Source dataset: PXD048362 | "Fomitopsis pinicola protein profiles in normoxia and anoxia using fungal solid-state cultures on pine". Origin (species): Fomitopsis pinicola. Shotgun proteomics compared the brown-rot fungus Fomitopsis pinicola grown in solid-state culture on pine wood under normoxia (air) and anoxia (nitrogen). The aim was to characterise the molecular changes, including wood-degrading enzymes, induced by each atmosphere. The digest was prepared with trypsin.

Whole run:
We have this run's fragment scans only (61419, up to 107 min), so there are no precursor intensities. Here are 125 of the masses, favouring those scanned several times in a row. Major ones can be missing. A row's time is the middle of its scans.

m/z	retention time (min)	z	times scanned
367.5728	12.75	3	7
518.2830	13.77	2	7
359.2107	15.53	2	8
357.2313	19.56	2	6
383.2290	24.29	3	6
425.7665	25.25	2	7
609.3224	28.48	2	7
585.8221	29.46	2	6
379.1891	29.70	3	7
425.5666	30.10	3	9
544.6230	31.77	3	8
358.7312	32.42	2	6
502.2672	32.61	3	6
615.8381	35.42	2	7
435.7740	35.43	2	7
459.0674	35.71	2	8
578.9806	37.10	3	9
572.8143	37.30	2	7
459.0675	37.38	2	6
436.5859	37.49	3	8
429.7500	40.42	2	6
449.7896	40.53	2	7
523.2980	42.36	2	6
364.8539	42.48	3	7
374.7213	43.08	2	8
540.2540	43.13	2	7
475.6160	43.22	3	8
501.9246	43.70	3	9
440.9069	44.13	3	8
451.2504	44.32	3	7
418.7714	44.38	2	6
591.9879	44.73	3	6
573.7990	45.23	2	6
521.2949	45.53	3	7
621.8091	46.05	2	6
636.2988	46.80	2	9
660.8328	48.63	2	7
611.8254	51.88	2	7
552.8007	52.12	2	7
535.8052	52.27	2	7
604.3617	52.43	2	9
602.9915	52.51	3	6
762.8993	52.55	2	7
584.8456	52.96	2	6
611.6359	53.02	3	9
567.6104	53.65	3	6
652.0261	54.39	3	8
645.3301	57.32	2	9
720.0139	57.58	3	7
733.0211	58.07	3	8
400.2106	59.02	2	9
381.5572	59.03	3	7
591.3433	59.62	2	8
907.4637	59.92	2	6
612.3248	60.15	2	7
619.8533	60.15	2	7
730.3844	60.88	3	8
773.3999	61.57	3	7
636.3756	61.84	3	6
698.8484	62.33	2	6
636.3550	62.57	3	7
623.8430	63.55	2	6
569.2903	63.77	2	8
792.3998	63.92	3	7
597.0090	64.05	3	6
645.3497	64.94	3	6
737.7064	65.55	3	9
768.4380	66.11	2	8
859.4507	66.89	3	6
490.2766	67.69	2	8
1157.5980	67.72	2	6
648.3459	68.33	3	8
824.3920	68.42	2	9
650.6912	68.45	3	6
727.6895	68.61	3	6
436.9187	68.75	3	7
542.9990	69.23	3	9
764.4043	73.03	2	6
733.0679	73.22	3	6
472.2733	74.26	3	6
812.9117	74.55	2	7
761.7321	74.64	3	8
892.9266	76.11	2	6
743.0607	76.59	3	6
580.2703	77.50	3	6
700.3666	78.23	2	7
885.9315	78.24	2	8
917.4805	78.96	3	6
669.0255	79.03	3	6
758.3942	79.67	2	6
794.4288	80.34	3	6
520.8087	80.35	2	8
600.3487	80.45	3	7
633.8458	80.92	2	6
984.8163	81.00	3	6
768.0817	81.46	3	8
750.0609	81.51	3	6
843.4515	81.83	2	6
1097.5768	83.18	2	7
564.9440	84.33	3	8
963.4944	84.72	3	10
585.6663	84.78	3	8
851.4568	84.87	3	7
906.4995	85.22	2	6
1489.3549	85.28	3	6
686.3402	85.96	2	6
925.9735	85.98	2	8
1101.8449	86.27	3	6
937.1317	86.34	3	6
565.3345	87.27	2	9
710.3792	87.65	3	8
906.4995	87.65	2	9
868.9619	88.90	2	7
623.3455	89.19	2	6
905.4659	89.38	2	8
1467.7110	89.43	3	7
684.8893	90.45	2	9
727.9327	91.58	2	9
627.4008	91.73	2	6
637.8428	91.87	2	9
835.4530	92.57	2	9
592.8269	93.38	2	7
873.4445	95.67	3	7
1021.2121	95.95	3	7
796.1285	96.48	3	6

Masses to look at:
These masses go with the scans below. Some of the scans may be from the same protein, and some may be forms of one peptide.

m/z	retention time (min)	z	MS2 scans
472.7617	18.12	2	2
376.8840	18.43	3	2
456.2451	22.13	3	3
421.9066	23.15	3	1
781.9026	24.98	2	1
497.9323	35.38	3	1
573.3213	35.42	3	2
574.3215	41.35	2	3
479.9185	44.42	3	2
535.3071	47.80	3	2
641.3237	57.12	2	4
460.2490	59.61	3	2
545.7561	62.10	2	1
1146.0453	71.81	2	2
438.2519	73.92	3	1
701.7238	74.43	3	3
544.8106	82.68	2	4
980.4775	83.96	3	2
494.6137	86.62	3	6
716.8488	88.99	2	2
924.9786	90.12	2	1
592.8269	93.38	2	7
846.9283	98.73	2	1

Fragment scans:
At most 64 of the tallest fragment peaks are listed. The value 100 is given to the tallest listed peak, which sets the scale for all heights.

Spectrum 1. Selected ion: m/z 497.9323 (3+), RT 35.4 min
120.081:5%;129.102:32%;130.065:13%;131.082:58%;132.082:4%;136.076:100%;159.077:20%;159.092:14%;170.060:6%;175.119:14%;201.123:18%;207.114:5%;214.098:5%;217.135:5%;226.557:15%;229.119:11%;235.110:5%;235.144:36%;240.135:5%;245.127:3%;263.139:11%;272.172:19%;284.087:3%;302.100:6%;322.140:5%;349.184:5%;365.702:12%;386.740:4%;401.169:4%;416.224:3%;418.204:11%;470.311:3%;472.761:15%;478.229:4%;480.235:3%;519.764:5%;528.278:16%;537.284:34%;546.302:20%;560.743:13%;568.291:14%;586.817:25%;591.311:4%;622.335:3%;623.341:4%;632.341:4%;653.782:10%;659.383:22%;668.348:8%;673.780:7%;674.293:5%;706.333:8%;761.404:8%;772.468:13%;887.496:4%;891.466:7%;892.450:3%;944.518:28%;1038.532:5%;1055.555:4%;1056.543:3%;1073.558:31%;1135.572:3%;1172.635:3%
Interpretation: VEKPFGKDLESSR
Probability correct: 0.90
Peak assignments: 201.123 a2, 175.119 y1, 568.291 y10²⁺, 229.119 b2, 706.333 y6, 891.466 y8, 519.764 y9²⁺, 120.081 imm(F), 349.184 y3, 1038.532 y9, 623.341 y11-H2O²⁺, 591.311 y5, 632.341 y11²⁺, 478.229 y4, 1135.572 y10, 245.127 y2-NH3

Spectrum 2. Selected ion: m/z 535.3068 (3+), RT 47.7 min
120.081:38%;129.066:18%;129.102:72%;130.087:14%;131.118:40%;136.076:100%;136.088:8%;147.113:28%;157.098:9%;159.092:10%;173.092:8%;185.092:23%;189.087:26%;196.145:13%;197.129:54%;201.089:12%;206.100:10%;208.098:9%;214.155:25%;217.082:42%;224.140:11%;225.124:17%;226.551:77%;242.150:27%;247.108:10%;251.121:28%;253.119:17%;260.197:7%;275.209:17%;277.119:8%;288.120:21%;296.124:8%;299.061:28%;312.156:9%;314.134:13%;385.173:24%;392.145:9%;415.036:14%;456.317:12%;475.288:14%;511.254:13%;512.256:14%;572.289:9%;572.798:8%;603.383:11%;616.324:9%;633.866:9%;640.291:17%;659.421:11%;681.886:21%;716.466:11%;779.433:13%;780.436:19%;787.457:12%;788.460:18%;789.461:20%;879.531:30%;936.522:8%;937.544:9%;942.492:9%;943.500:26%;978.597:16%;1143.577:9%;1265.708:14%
Interpretation: IQPSEAVYLKLNTK
Probability correct: 0.99
Peak assignments: 136.076 imm(Y), 129.102 y1-H2O, 879.531 y7, 147.113 y1, 242.150 b2, 214.155 a2, 385.173 PSEA internal, 288.120 SEA internal, 681.886 y12²⁺, 225.124 b2-NH3, 978.597 y8, 1265.708 y11, 130.087 y1-NH3, 475.288 y4, 314.134 PSE internal, 716.466 y6, 224.140 b2-H2O, 603.383 y5, 296.124 PSE-H2O internal, 173.092 y3-NH3²⁺

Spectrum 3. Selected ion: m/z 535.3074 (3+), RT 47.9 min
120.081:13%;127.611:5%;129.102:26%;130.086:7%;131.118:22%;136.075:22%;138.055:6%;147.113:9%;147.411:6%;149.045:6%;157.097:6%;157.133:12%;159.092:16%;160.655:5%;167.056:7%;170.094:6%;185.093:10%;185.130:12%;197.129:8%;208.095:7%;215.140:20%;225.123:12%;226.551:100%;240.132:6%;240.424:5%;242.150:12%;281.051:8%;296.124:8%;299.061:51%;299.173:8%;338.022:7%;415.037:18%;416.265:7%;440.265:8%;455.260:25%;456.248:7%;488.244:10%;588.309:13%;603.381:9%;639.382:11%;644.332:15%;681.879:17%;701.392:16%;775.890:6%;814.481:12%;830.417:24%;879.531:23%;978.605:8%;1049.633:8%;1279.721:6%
The same precursor as scan 2 and at about the same time. The peaks in common include scan 2's b2, y1, y5, y7, y8 and y12²⁺.
Interpretation: IQPSEAVYLKLNTK
Probability correct: 0.90
Peak assignments: 129.102 y1-H2O, 879.531 y7, 136.075 imm(Y), 681.879 y12²⁺, 242.150 b2, 225.123 b2-NH3, 147.113 y1, 603.381 y5, 978.605 y8, 1049.633 y9, 440.265 y7²⁺, 130.086 y1-NH3

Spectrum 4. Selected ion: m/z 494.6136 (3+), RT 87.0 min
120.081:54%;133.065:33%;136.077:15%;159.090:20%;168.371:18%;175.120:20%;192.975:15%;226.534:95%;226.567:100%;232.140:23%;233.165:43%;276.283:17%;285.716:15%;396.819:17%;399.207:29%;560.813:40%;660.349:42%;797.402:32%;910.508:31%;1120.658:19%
Interpretation: IFTPILHWIEGR
Probability correct: 0.90
Peak assignments: 120.081 imm(F), 233.165 a2, 660.349 y5, 560.813 y9²⁺, 797.402 y6, 399.207 y6²⁺, 232.140 y2, 159.090 imm(W), 175.120 y1

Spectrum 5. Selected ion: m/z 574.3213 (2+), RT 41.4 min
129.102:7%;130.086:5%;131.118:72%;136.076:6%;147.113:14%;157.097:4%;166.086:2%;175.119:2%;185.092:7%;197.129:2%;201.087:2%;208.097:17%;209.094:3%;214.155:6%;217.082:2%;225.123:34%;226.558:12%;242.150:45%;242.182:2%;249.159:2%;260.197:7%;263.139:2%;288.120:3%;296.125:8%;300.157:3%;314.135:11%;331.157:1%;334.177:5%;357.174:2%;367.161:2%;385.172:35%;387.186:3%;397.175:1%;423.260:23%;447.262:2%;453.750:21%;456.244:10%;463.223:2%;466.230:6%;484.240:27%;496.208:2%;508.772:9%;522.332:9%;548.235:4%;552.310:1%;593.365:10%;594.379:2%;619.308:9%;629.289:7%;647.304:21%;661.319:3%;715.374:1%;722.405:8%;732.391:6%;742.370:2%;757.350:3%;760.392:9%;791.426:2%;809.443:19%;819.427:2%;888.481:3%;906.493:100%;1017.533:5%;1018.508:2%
Against scan 2, the neutral mass is about 456.27 Da lighter. Recurring here: scan 2's b2 and y1. Moved by the same mass, divided by the ion's charge: scan 2's y6 to 260.197 (y2 here), y7 to 423.260 (y3 here), y8 to 522.332 (y4 here), y11 to 809.443 (y7 here), y12²⁺ to 453.750 (y8²⁺ here).
Interpretation: IQPSEAVYLK
Probability correct: 0.99
Peak assignments: 906.493 y8, 242.150 b2, 385.172 PSEA internal, 225.123 b2-NH3, 484.240 PSEAV internal, 423.260 y3, 647.304 PSEAVY internal, 453.750 y8²⁺, 809.443 y7, 147.113 y1, 314.135 PSE internal, 593.365 y5, 522.332 y4, 508.772 y9-H2O²⁺, 296.125 PSE-H2O internal, 722.405 y6, 185.092 PS internal, 260.197 y2, 129.102 y1-H2O, 214.155 a2, 136.076 imm(Y), 130.086 y1-NH3, 1017.533 y9-NH3, 334.177 AVY internal, 157.097 PS-CO internal, 288.120 SEA internal, 387.186 SEAV internal, 888.481 y8-H2O, 300.157 EAV internal, 791.426 y7-H2O, 447.262 AVYL internal, 217.082 SE internal, 263.139 VY internal, 201.087 EA internal

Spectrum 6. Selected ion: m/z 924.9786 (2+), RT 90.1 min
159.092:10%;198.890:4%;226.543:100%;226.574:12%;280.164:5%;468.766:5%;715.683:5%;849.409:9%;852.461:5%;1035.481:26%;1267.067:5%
Interpretation: RTVAEYEWPVTNLASL
Probability correct: 0.60
Peak assignments: 1035.481 b8, 159.092 imm(W), 849.409 b7

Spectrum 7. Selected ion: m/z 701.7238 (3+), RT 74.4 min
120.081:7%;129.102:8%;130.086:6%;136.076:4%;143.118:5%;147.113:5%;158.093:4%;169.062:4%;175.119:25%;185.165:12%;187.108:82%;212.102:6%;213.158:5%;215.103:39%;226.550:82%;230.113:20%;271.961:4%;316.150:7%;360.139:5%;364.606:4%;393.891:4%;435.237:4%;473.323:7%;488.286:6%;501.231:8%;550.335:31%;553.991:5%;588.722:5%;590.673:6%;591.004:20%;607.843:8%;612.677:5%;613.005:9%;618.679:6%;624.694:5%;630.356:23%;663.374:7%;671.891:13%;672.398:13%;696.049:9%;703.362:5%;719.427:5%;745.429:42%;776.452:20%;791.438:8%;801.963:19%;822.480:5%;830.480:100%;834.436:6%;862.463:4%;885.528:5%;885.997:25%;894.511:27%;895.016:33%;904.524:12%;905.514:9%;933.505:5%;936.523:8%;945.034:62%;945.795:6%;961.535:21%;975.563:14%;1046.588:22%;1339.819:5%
Interpretation: DVTQGIFKDISRNELVIR
Probability correct: 0.99
Peak assignments: 830.480 y14²⁺, 187.108 a2, 945.034 y16²⁺, 745.429 y12²⁺, 215.103 b2, 895.016 y15²⁺ isotope, 550.335 y9²⁺, 894.511 y15²⁺, 175.119 y1, 885.997 y15-NH3²⁺, 630.356 y16³⁺, 230.113 TQ internal, 801.963 y13²⁺, 672.398 y11²⁺ isotope, 671.891 y11²⁺, 185.165 LV-CO internal, 696.049 precursor-NH3³⁺, 607.843 y10²⁺, 501.231 b5, 936.523 y16-NH3²⁺, 316.150 b3, 120.081 imm(F), 663.374 y11-NH3²⁺, 212.102 TQ-H2O internal, 213.158 LV internal, 158.093 y1-NH3

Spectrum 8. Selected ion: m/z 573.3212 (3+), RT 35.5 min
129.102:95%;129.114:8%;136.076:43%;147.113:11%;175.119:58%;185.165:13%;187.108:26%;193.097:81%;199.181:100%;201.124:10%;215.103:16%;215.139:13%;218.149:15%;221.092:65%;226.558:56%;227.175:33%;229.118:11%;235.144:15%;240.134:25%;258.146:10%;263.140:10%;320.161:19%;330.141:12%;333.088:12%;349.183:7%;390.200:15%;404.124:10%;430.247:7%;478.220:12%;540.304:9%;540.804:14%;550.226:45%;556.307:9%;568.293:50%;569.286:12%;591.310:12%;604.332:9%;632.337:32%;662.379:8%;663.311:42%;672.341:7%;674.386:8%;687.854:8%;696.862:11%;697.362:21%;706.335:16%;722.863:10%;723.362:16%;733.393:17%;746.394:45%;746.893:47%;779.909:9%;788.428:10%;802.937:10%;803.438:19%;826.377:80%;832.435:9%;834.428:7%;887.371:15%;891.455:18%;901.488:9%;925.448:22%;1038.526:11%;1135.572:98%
Compared with scan 1, this peptide measures about 226.17 Da heavier. Shared peaks include scan 1's y4, y5, y6, y8, y9, y10, y10²⁺ and y11²⁺.
Interpretation: IIVEKPFGKDLESSR
Probability correct: 0.99
Peak assignments: 199.181 a2, 1135.572 y10, 175.119 y1, 568.293 y10²⁺, 746.893 y13²⁺ isotope, 746.394 y13²⁺, 227.175 b2, 632.337 y11²⁺, 803.438 y14²⁺ isotope, 891.455 y8, 706.335 y6, 478.220 y4, 591.310 y5, 696.862 y12²⁺, 1038.526 y9, 802.937 y14²⁺, 129.114 imm(R), 687.854 y12-H2O²⁺, 349.183 y3, 430.247 KPFG internal, 834.428 y7
Likely interfering peptide: GYVYIC(+57.02)GDAK, charge 2, m/z 573.27; its peaks: 147.113 y1, 218.149 y2, 221.092 b2, 320.161 b3, 390.200 y4, 550.226 y5, 663.311 y6, 826.377 y7, 925.448 y8

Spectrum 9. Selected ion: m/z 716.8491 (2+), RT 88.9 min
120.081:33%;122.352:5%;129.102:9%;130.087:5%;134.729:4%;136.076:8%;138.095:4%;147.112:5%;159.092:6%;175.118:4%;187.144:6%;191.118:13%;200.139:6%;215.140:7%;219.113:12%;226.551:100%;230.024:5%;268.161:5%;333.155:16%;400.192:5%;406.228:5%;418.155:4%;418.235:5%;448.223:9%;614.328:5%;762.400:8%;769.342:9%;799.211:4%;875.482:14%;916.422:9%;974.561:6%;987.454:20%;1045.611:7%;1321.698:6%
Interpretation: FANIAFSSFWDK
Probability correct: 0.99
Peak assignments: 120.081 imm(F), 987.454 y8, 333.155 b3, 191.118 a2, 219.113 b2, 129.102 y1-H2O, 916.422 y7, 448.223 y3, 769.342 y6, 159.092 imm(W), 147.112 y1, 130.087 y1-NH3

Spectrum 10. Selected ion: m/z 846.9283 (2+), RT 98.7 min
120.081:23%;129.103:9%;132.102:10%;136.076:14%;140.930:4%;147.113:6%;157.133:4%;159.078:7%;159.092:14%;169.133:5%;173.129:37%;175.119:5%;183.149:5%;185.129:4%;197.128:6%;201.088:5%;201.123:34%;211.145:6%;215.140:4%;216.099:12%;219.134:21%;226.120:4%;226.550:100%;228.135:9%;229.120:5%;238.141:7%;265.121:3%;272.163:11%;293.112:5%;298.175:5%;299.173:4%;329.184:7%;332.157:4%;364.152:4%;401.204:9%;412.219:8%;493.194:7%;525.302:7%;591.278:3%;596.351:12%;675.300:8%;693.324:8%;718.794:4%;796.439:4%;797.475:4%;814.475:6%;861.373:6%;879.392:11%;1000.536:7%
Interpretation: TVAEYEWPVTNLASL
Probability correct: 0.99
Peak assignments: 173.129 a2, 201.123 b2, 219.134 y2, 136.076 imm(Y), 159.092 imm(W), 879.392 b7, 272.163 b3, 132.102 y1, 401.204 b4, 675.300 b6-H2O, 412.219 PVTN internal, 1000.536 y9, 329.184 TNL internal, 525.302 PVTNL internal, 493.194 AEYE internal, 814.475 y8, 861.373 b7-H2O, 298.175 PVT internal, 299.173 NLA internal, 364.152 AEY internal

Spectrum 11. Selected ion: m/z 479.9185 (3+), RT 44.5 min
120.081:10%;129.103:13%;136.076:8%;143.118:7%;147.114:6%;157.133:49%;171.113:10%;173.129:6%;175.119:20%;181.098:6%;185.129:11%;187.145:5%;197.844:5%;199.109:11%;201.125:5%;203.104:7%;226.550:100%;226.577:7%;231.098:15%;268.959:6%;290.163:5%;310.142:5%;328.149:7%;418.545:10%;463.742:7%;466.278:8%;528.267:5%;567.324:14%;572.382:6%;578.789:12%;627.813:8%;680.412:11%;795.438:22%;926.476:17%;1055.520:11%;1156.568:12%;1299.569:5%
Interpretation: AIPTEMDLTYKR
Probability correct: 0.99
Peak assignments: 157.133 a2, 795.438 y6, 175.119 y1, 926.476 y7, 231.098 TE internal, 567.324 y4, 578.789 y9²⁺, 1156.568 y9, 185.129 b2, 1055.520 y8, 199.109 PT internal, 680.412 y5, 171.113 PT-CO internal, 418.545 y10³⁺, 466.278 y3, 136.076 imm(Y), 203.104 TE-CO internal, 328.149 PTE internal, 463.742 y7²⁺, 181.098 PT-H2O internal, 528.267 y8²⁺, 310.142 PTE-H2O internal

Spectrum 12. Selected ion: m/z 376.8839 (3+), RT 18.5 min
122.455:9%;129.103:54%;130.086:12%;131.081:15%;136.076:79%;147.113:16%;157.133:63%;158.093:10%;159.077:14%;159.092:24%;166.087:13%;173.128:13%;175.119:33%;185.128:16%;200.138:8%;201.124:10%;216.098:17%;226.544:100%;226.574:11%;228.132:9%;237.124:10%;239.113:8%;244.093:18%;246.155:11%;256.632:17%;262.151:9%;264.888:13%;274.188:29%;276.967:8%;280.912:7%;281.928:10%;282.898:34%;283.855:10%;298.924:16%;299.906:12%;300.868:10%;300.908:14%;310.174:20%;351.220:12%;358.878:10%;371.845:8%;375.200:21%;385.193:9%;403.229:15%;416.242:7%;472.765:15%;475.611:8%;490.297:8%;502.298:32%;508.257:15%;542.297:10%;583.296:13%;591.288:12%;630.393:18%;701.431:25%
Interpretation: ALNEAKVEVR
Probability correct: 0.99
Peak assignments: 157.133 a2, 175.119 y1, 502.298 y4, 274.188 y2, 701.431 y6, 630.393 y5, 185.128 b2, 472.765 y8²⁺, 403.229 y3, 351.220 y6²⁺, 158.093 y1-NH3

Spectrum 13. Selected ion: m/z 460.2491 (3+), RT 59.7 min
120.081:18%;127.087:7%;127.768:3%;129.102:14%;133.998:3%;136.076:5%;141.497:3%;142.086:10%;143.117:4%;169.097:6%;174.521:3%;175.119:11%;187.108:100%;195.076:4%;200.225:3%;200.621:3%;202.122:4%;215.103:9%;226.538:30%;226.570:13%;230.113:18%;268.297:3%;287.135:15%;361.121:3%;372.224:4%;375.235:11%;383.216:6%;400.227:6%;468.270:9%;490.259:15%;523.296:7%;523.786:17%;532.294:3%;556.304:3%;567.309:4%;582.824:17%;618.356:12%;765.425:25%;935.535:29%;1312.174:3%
Relative to scan 7, this peptide measures about 724.42 Da lighter. Shared peaks include that scan's b2 and y1. Moved by the same mass, divided by the ion's charge: scan 7's y12²⁺ to 383.216 (y6²⁺ here), y14²⁺ to 468.270 (y8²⁺ here), y15²⁺ to 532.294 (y9²⁺ here), y16²⁺ to 582.824 (y10²⁺ here).
Interpretation: DVTQGIFKDISR
Probability correct: 0.99
Peak assignments: 187.108 a2, 935.535 y8, 765.425 y6, 120.081 imm(F), 230.113 TQ internal, 582.824 y10²⁺, 523.786 y9-NH3²⁺, 287.135 TQG internal, 490.259 y4, 618.356 y5, 175.119 y1, 375.235 y3, 215.103 b2, 468.270 y8²⁺, 523.296 y9-H2O²⁺, 383.216 y6²⁺, 532.294 y9²⁺

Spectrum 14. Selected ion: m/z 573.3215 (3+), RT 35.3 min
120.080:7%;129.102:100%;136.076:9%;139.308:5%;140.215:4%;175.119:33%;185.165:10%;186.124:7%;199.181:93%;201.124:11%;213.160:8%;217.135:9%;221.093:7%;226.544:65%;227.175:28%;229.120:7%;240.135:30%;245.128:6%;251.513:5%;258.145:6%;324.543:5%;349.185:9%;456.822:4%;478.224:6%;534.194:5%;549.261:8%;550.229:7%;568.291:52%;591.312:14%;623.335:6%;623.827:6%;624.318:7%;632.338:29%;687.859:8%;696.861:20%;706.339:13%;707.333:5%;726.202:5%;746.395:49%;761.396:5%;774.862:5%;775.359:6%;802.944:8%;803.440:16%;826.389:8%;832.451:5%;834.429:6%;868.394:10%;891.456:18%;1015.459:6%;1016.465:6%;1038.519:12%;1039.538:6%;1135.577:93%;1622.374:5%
The same precursor as scan 8 and at about the same time. Shared peaks include that scan's y8, y9, y10, y10²⁺, y11²⁺, y12²⁺, y13²⁺ and y14²⁺.
Interpretation: IIVEKPFGKDLESSR
Probability correct: 0.99
Peak assignments: 1135.577 y10, 199.181 a2, 568.291 y10²⁺, 746.395 y13²⁺, 175.119 y1, 240.135 EK-H2O internal, 632.338 y11²⁺, 227.175 b2, 696.861 y12²⁺, 891.456 y8, 591.312 y5, 706.339 y6, 1038.519 y9, 201.124 VE-CO internal, 185.165 IV-CO internal, 349.185 y3, 213.160 IV internal, 687.859 y12-H2O²⁺, 802.944 y14²⁺, 120.080 imm(F), 229.120 VE internal, 186.124 GK internal, 478.224 y4, 623.827 y11-NH3²⁺, 245.128 y2-NH3, 834.429 y7, 258.145 EK internal, 623.335 y11-H2O²⁺

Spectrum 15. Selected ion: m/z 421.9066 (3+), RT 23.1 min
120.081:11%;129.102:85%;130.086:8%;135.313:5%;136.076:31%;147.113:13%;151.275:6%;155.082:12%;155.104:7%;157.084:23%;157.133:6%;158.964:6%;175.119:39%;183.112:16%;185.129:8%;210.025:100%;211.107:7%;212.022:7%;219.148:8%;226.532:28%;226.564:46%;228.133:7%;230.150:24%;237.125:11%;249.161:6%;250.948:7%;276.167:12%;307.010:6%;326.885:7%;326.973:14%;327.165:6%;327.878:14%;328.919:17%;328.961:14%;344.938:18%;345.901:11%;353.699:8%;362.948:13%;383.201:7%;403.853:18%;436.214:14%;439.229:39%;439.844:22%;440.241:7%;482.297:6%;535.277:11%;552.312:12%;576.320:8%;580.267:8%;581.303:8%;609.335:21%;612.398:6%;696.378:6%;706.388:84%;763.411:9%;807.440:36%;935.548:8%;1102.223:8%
Interpretation: LNTKTPGLYTR
Probability correct: 0.99
Peak assignments: 706.388 y6, 175.119 y1, 439.229 y3, 807.440 y7, 136.076 imm(Y), 609.335 y5, 552.312 y4, 276.167 y2, 353.699 y6²⁺, 211.107 b2-NH3, 228.133 b2

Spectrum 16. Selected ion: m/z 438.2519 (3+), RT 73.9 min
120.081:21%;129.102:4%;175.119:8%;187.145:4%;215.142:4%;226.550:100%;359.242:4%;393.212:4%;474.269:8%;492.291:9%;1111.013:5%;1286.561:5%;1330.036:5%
Interpretation: KTYPALFGLFR
Probability correct: 0.85
Peak assignments: 120.081 imm(F), 492.291 y4, 175.119 y1, 393.212 b3

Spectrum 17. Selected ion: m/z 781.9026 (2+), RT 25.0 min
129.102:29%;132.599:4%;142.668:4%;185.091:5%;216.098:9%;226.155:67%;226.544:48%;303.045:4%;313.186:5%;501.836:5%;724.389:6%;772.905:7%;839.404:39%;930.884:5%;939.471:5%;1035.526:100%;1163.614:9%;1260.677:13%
Interpretation: SGASPKPVPYPYGSR
Probability correct: 0.90
Peak assignments: 1035.526 y9, 226.155 PK internal, 839.404 y7, 1260.677 y11, 216.098 b3, 1163.614 y10, 772.905 precursor-H2O²⁺, 313.186 SPK internal, 185.091 SP internal

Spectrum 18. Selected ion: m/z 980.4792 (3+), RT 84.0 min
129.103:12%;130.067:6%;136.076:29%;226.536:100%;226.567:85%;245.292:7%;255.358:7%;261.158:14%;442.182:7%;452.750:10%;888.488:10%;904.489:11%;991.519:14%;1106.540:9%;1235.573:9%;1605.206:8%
Interpretation: LEEFKQLSSYISGGYEDSPSFQALNK via the M+2 peak
Probability correct: 0.60
Peak assignments: 136.076 imm(Y), 261.158 y2, 991.519 y9, 129.103 y1-H2O, 904.489 y8, 452.750 y8²⁺, 888.488 b7, 1106.540 y10, 1235.573 y11

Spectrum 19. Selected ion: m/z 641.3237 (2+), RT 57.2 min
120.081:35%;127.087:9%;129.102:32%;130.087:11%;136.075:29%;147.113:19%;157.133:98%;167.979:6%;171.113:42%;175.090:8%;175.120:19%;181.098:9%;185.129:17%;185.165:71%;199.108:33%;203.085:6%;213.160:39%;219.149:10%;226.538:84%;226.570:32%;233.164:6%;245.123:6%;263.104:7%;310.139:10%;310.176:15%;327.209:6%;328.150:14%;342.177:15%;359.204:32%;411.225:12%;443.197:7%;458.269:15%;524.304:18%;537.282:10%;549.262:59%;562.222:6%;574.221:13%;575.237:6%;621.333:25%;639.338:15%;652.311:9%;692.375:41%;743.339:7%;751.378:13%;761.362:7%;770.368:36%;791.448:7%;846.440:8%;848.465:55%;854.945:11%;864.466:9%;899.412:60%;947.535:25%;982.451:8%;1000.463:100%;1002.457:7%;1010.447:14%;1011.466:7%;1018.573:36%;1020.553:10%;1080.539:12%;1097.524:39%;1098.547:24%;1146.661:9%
Relative to scan 11, this peptide measures about 156.10 Da lighter. The peaks in common include that scan's b2. Shifted by that mass: that scan's y3 to 310.176 (y2 here), y4 to 411.225 (y3 here), y5 to 524.304 (y4 here), y6 to 639.338 (y5 here), y7 to 770.368 (y6 here).
Interpretation: AIPTEMDLTYK
Probability correct: 0.99
Peak assignments: 1000.463 y8, 157.133 a2, 899.412 y7, 549.262 y9²⁺, 1097.524 y9, 770.368 y6, 129.102 y1-H2O, 136.075 imm(Y), 621.333 y5-H2O, 147.113 y1, 524.304 y4, 185.129 b2, 639.338 y5, 310.176 y2, 328.150 PTE internal, 574.221 PTEMD internal, 411.225 y3, 130.087 y1-NH3, 310.139 PTE-H2O internal, 982.451 y8-H2O
Likely interfering peptide: VLFDANNKAVGVAYVPSR, charge 3, m/z 640.68; its peaks: 175.120 y1, 213.160 b2, 359.204 y3, 458.269 y4, 692.375 y6, 848.465 y8, 947.535 y9, 1018.573 y10, 1146.661 y11

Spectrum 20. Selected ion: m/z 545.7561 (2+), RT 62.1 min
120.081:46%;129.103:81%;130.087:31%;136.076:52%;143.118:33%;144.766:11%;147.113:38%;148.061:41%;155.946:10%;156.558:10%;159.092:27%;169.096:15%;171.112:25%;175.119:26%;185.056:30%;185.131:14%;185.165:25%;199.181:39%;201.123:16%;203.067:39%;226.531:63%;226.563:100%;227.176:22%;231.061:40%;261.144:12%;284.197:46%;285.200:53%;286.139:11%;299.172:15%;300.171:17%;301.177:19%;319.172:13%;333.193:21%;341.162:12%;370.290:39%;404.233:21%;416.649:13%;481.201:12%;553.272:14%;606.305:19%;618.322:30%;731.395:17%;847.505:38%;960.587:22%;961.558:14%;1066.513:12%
Interpretation: DDELDVAWK
Probability correct: 0.99
Peak assignments: 129.103 y1-H2O, 231.061 b2, 203.067 a2, 147.113 y1, 130.087 y1-NH3, 618.322 y5, 159.092 imm(W), 333.193 y2, 404.233 y3, 731.395 y6, 286.139 DVA internal

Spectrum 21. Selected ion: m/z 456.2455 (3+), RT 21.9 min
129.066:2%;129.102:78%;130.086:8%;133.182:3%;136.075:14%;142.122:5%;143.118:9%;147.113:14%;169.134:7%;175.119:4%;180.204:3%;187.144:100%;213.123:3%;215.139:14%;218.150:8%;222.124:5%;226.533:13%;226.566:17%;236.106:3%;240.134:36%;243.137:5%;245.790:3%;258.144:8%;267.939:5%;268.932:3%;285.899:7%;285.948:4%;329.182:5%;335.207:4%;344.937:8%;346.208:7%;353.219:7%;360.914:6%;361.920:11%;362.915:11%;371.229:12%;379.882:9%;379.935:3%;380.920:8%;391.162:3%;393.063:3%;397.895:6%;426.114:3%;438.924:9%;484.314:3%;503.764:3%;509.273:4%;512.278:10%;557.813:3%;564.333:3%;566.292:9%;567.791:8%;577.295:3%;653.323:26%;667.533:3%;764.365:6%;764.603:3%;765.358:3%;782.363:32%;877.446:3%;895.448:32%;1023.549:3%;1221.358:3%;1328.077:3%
Interpretation: TLEKIESGYQAK
Probability correct: 0.99
Peak assignments: 187.144 a2, 129.102 y1-H2O, 240.134 EK-H2O internal, 895.448 y8, 782.363 y7, 653.323 y6, 147.113 y1, 215.139 b2, 136.075 imm(Y), 371.229 LEK internal, 512.278 y9²⁺, 566.292 y5, 567.791 y10-H2O²⁺, 218.150 y2, 130.086 y1-NH3, 258.144 EK internal, 353.219 LEK-H2O internal, 346.208 y3, 764.365 y7-H2O, 329.182 y3-NH3, 509.273 y4, 503.764 y9-NH3²⁺, 484.314 LEKI internal, 1023.549 y9, 877.446 y8-H2O

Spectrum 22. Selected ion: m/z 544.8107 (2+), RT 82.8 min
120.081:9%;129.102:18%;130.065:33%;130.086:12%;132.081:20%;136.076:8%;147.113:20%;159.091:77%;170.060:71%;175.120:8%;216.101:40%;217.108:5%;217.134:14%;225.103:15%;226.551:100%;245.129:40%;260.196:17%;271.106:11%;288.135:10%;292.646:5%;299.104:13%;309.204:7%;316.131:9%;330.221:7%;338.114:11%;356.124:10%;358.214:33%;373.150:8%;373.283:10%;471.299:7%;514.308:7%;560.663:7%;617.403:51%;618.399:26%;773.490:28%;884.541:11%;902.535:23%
Interpretation: WEGVPFILK
Probability correct: 0.99
Peak assignments: 159.091 imm(W), 617.403 y5, 358.214 PFI internal, 773.490 y7, 902.535 y8, 147.113 y1, 129.102 y1-H2O, 260.196 y2, 130.086 y1-NH3, 884.541 y8-H2O, 288.135 a2, 373.283 y3, 316.131 b2, 120.081 imm(F), 373.150 b3, 471.299 PFIL internal, 309.204 y5²⁺

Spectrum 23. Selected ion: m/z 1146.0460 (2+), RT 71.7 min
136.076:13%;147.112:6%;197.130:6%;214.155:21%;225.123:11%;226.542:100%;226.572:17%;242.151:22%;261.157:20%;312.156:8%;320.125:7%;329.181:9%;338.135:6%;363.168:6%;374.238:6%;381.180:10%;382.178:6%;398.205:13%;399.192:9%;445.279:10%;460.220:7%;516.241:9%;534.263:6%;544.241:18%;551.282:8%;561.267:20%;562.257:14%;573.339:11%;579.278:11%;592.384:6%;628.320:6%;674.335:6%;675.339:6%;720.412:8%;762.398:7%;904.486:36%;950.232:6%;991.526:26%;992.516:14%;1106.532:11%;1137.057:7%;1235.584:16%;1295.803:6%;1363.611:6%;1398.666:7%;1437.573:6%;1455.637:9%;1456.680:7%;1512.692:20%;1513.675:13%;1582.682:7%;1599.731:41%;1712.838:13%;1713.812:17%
Interpretation: QLSSYISGGYEDSPSFQALNK
Probability correct: 0.99
Peak assignments: 1599.731 y15, 904.486 y8, 991.526 y9, 242.151 b2, 214.155 a2, 1512.692 y14, 561.267 b5-H2O, 261.157 y2, 1235.584 y11, 562.257 b5-NH3, 398.205 b4-H2O, 136.076 imm(Y), 1712.838 y16, 225.123 b2-NH3, 1106.532 y10, 573.339 y5, 579.278 b5, 445.279 y4, 329.181 b3, 399.192 b4-NH3, 551.282 a5, 312.156 b3-NH3, 720.412 y6, 1582.682 y15-NH3, 320.125 SSY-H2O internal, 460.220 PSFQ internal, 1398.666 y12, 1137.057 precursor-H2O²⁺, 363.168 SFQ internal, 338.135 SSY internal, 374.238 y3, 675.339 b6-NH3, 147.112 y1

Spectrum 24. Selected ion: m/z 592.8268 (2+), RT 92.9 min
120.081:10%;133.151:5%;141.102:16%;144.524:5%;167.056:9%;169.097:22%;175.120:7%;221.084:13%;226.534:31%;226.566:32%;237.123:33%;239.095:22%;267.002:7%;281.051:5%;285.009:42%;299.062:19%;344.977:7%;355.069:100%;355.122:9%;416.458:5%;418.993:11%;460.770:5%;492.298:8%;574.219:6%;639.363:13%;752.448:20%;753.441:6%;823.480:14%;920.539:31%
Interpretation: TYPALFGLFR
Probability correct: 0.99
Peak assignments: 237.123 a2, 920.539 y8, 752.448 y6, 823.480 y7, 639.363 y5, 120.081 imm(F), 492.298 y4, 175.120 y1, 460.770 y8²⁺

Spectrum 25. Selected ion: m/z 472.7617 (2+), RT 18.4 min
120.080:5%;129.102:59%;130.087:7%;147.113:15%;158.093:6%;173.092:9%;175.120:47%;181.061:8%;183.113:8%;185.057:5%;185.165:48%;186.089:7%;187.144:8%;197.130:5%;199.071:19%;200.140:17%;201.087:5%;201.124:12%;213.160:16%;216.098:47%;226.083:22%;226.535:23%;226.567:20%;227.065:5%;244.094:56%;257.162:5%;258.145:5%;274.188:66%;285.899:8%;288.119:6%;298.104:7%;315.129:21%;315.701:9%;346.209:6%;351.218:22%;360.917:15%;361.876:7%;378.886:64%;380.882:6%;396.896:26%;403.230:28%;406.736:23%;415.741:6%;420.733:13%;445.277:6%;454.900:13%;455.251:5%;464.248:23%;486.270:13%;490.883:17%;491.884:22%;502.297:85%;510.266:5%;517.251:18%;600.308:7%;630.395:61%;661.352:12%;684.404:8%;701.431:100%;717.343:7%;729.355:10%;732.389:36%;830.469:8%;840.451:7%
Compared with scan 12, the neutral mass is about 184.12 Da lighter. Recurring here: that scan's y1, y2, y3, y4, y5, y6 and y6²⁺.
Interpretation: NEAKVEVR
Probability correct: 0.99
Peak assignments: 701.431 y6, 502.297 y4, 274.188 y2, 630.395 y5, 244.094 b2, 175.120 y1, 216.098 a2, 403.230 y3, 406.736 y7-H2O²⁺, 464.248 precursor-NH3²⁺, 351.218 y6²⁺, 226.083 b2-H2O, 315.129 b3, 200.140 AK internal, 315.701 y5²⁺, 173.092 EA-CO internal, 830.469 y7, 684.404 y6-NH3, 298.104 b3-NH3, 158.093 y1-NH3, 415.741 y7²⁺, 227.065 b2-NH3, 257.162 y2-NH3, 201.087 EA internal

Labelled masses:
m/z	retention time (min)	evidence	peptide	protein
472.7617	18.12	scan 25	NEAKVEVR	Glucose-6-phosphate 1-dehydrogenase (S8F9M8)
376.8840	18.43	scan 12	ALNEAKVEVR	Glucose-6-phosphate 1-dehydrogenase (S8F9M8)
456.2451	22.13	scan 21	TLEKIESGYQAK	Glucose-6-phosphate 1-dehydrogenase (S8F9M8)
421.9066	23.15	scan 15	LNTKTPGLYTR	Glucose-6-phosphate 1-dehydrogenase (S8F9M8)
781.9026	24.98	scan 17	SGASPKPVPYPYGSR	Glucose-6-phosphate 1-dehydrogenase (S8F9M8)
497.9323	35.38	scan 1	VEKPFGKDLESSR	Glucose-6-phosphate 1-dehydrogenase (S8F9M8)
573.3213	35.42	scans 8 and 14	IIVEKPFGKDLESSR	Glucose-6-phosphate 1-dehydrogenase (S8F9M8)
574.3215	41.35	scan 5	IQPSEAVYLK	Glucose-6-phosphate 1-dehydrogenase (S8F9M8)
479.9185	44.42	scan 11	AIPTEMDLTYKR	Glucose-6-phosphate 1-dehydrogenase (S8F9M8)
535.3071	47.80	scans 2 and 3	IQPSEAVYLKLNTK	Glucose-6-phosphate 1-dehydrogenase (S8F9M8)
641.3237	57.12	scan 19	AIPTEMDLTYK	Glucose-6-phosphate 1-dehydrogenase (S8F9M8)
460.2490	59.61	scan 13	DVTQGIFKDISR	Glucose-6-phosphate 1-dehydrogenase (S8F9M8)
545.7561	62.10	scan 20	DDELDVAWK	Glucose-6-phosphate 1-dehydrogenase (S8F9M8)
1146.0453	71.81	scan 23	QLSSYISGGYEDSPSFQALNK	Glucose-6-phosphate 1-dehydrogenase (S8F9M8)
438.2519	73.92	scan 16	KTYPALFGLFR	Glucose-6-phosphate 1-dehydrogenase (S8F9M8)
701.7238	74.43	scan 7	DVTQGIFKDISRNELVIR	Glucose-6-phosphate 1-dehydrogenase (S8F9M8)
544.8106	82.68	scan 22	WEGVPFILK	Glucose-6-phosphate 1-dehydrogenase (S8F9M8)
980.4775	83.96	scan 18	LEEFKQLSSYISGGYEDSPSFQALNK via the M+2 peak (uncertain)	Glucose-6-phosphate 1-dehydrogenase (S8F9M8), if the peptide is right
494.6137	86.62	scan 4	IFTPILHWIEGR	Glucose-6-phosphate 1-dehydrogenase (S8F9M8)
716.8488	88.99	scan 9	FANIAFSSFWDK	Glucose-6-phosphate 1-dehydrogenase (S8F9M8)
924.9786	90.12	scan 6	RTVAEYEWPVTNLASL (uncertain)	Glucose-6-phosphate 1-dehydrogenase (S8F9M8), if the peptide is right
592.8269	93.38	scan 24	TYPALFGLFR	Glucose-6-phosphate 1-dehydrogenase (S8F9M8)
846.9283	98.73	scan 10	TVAEYEWPVTNLASL	Glucose-6-phosphate 1-dehydrogenase (S8F9M8)

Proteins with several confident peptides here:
- Scans 1, 2, 3, 4, 5, 7, 8, 9, 10, 11, 12, 13, 14, 15, 16, 17, 19, 20, 21, 22, 23, 24 and 25: 21 peptides of Glucose-6-phosphate 1-dehydrogenase (FOMPIDRAFT_1025831, S8F9M8, Fomitopsis schrenkii). These scans cover residues 27-37, 86-118, 155-169, 204-215, 332-340, 344-353, 358-408, 437-472 and 489-503 of its 503 residues. Scans 6 and 18 may belong here too.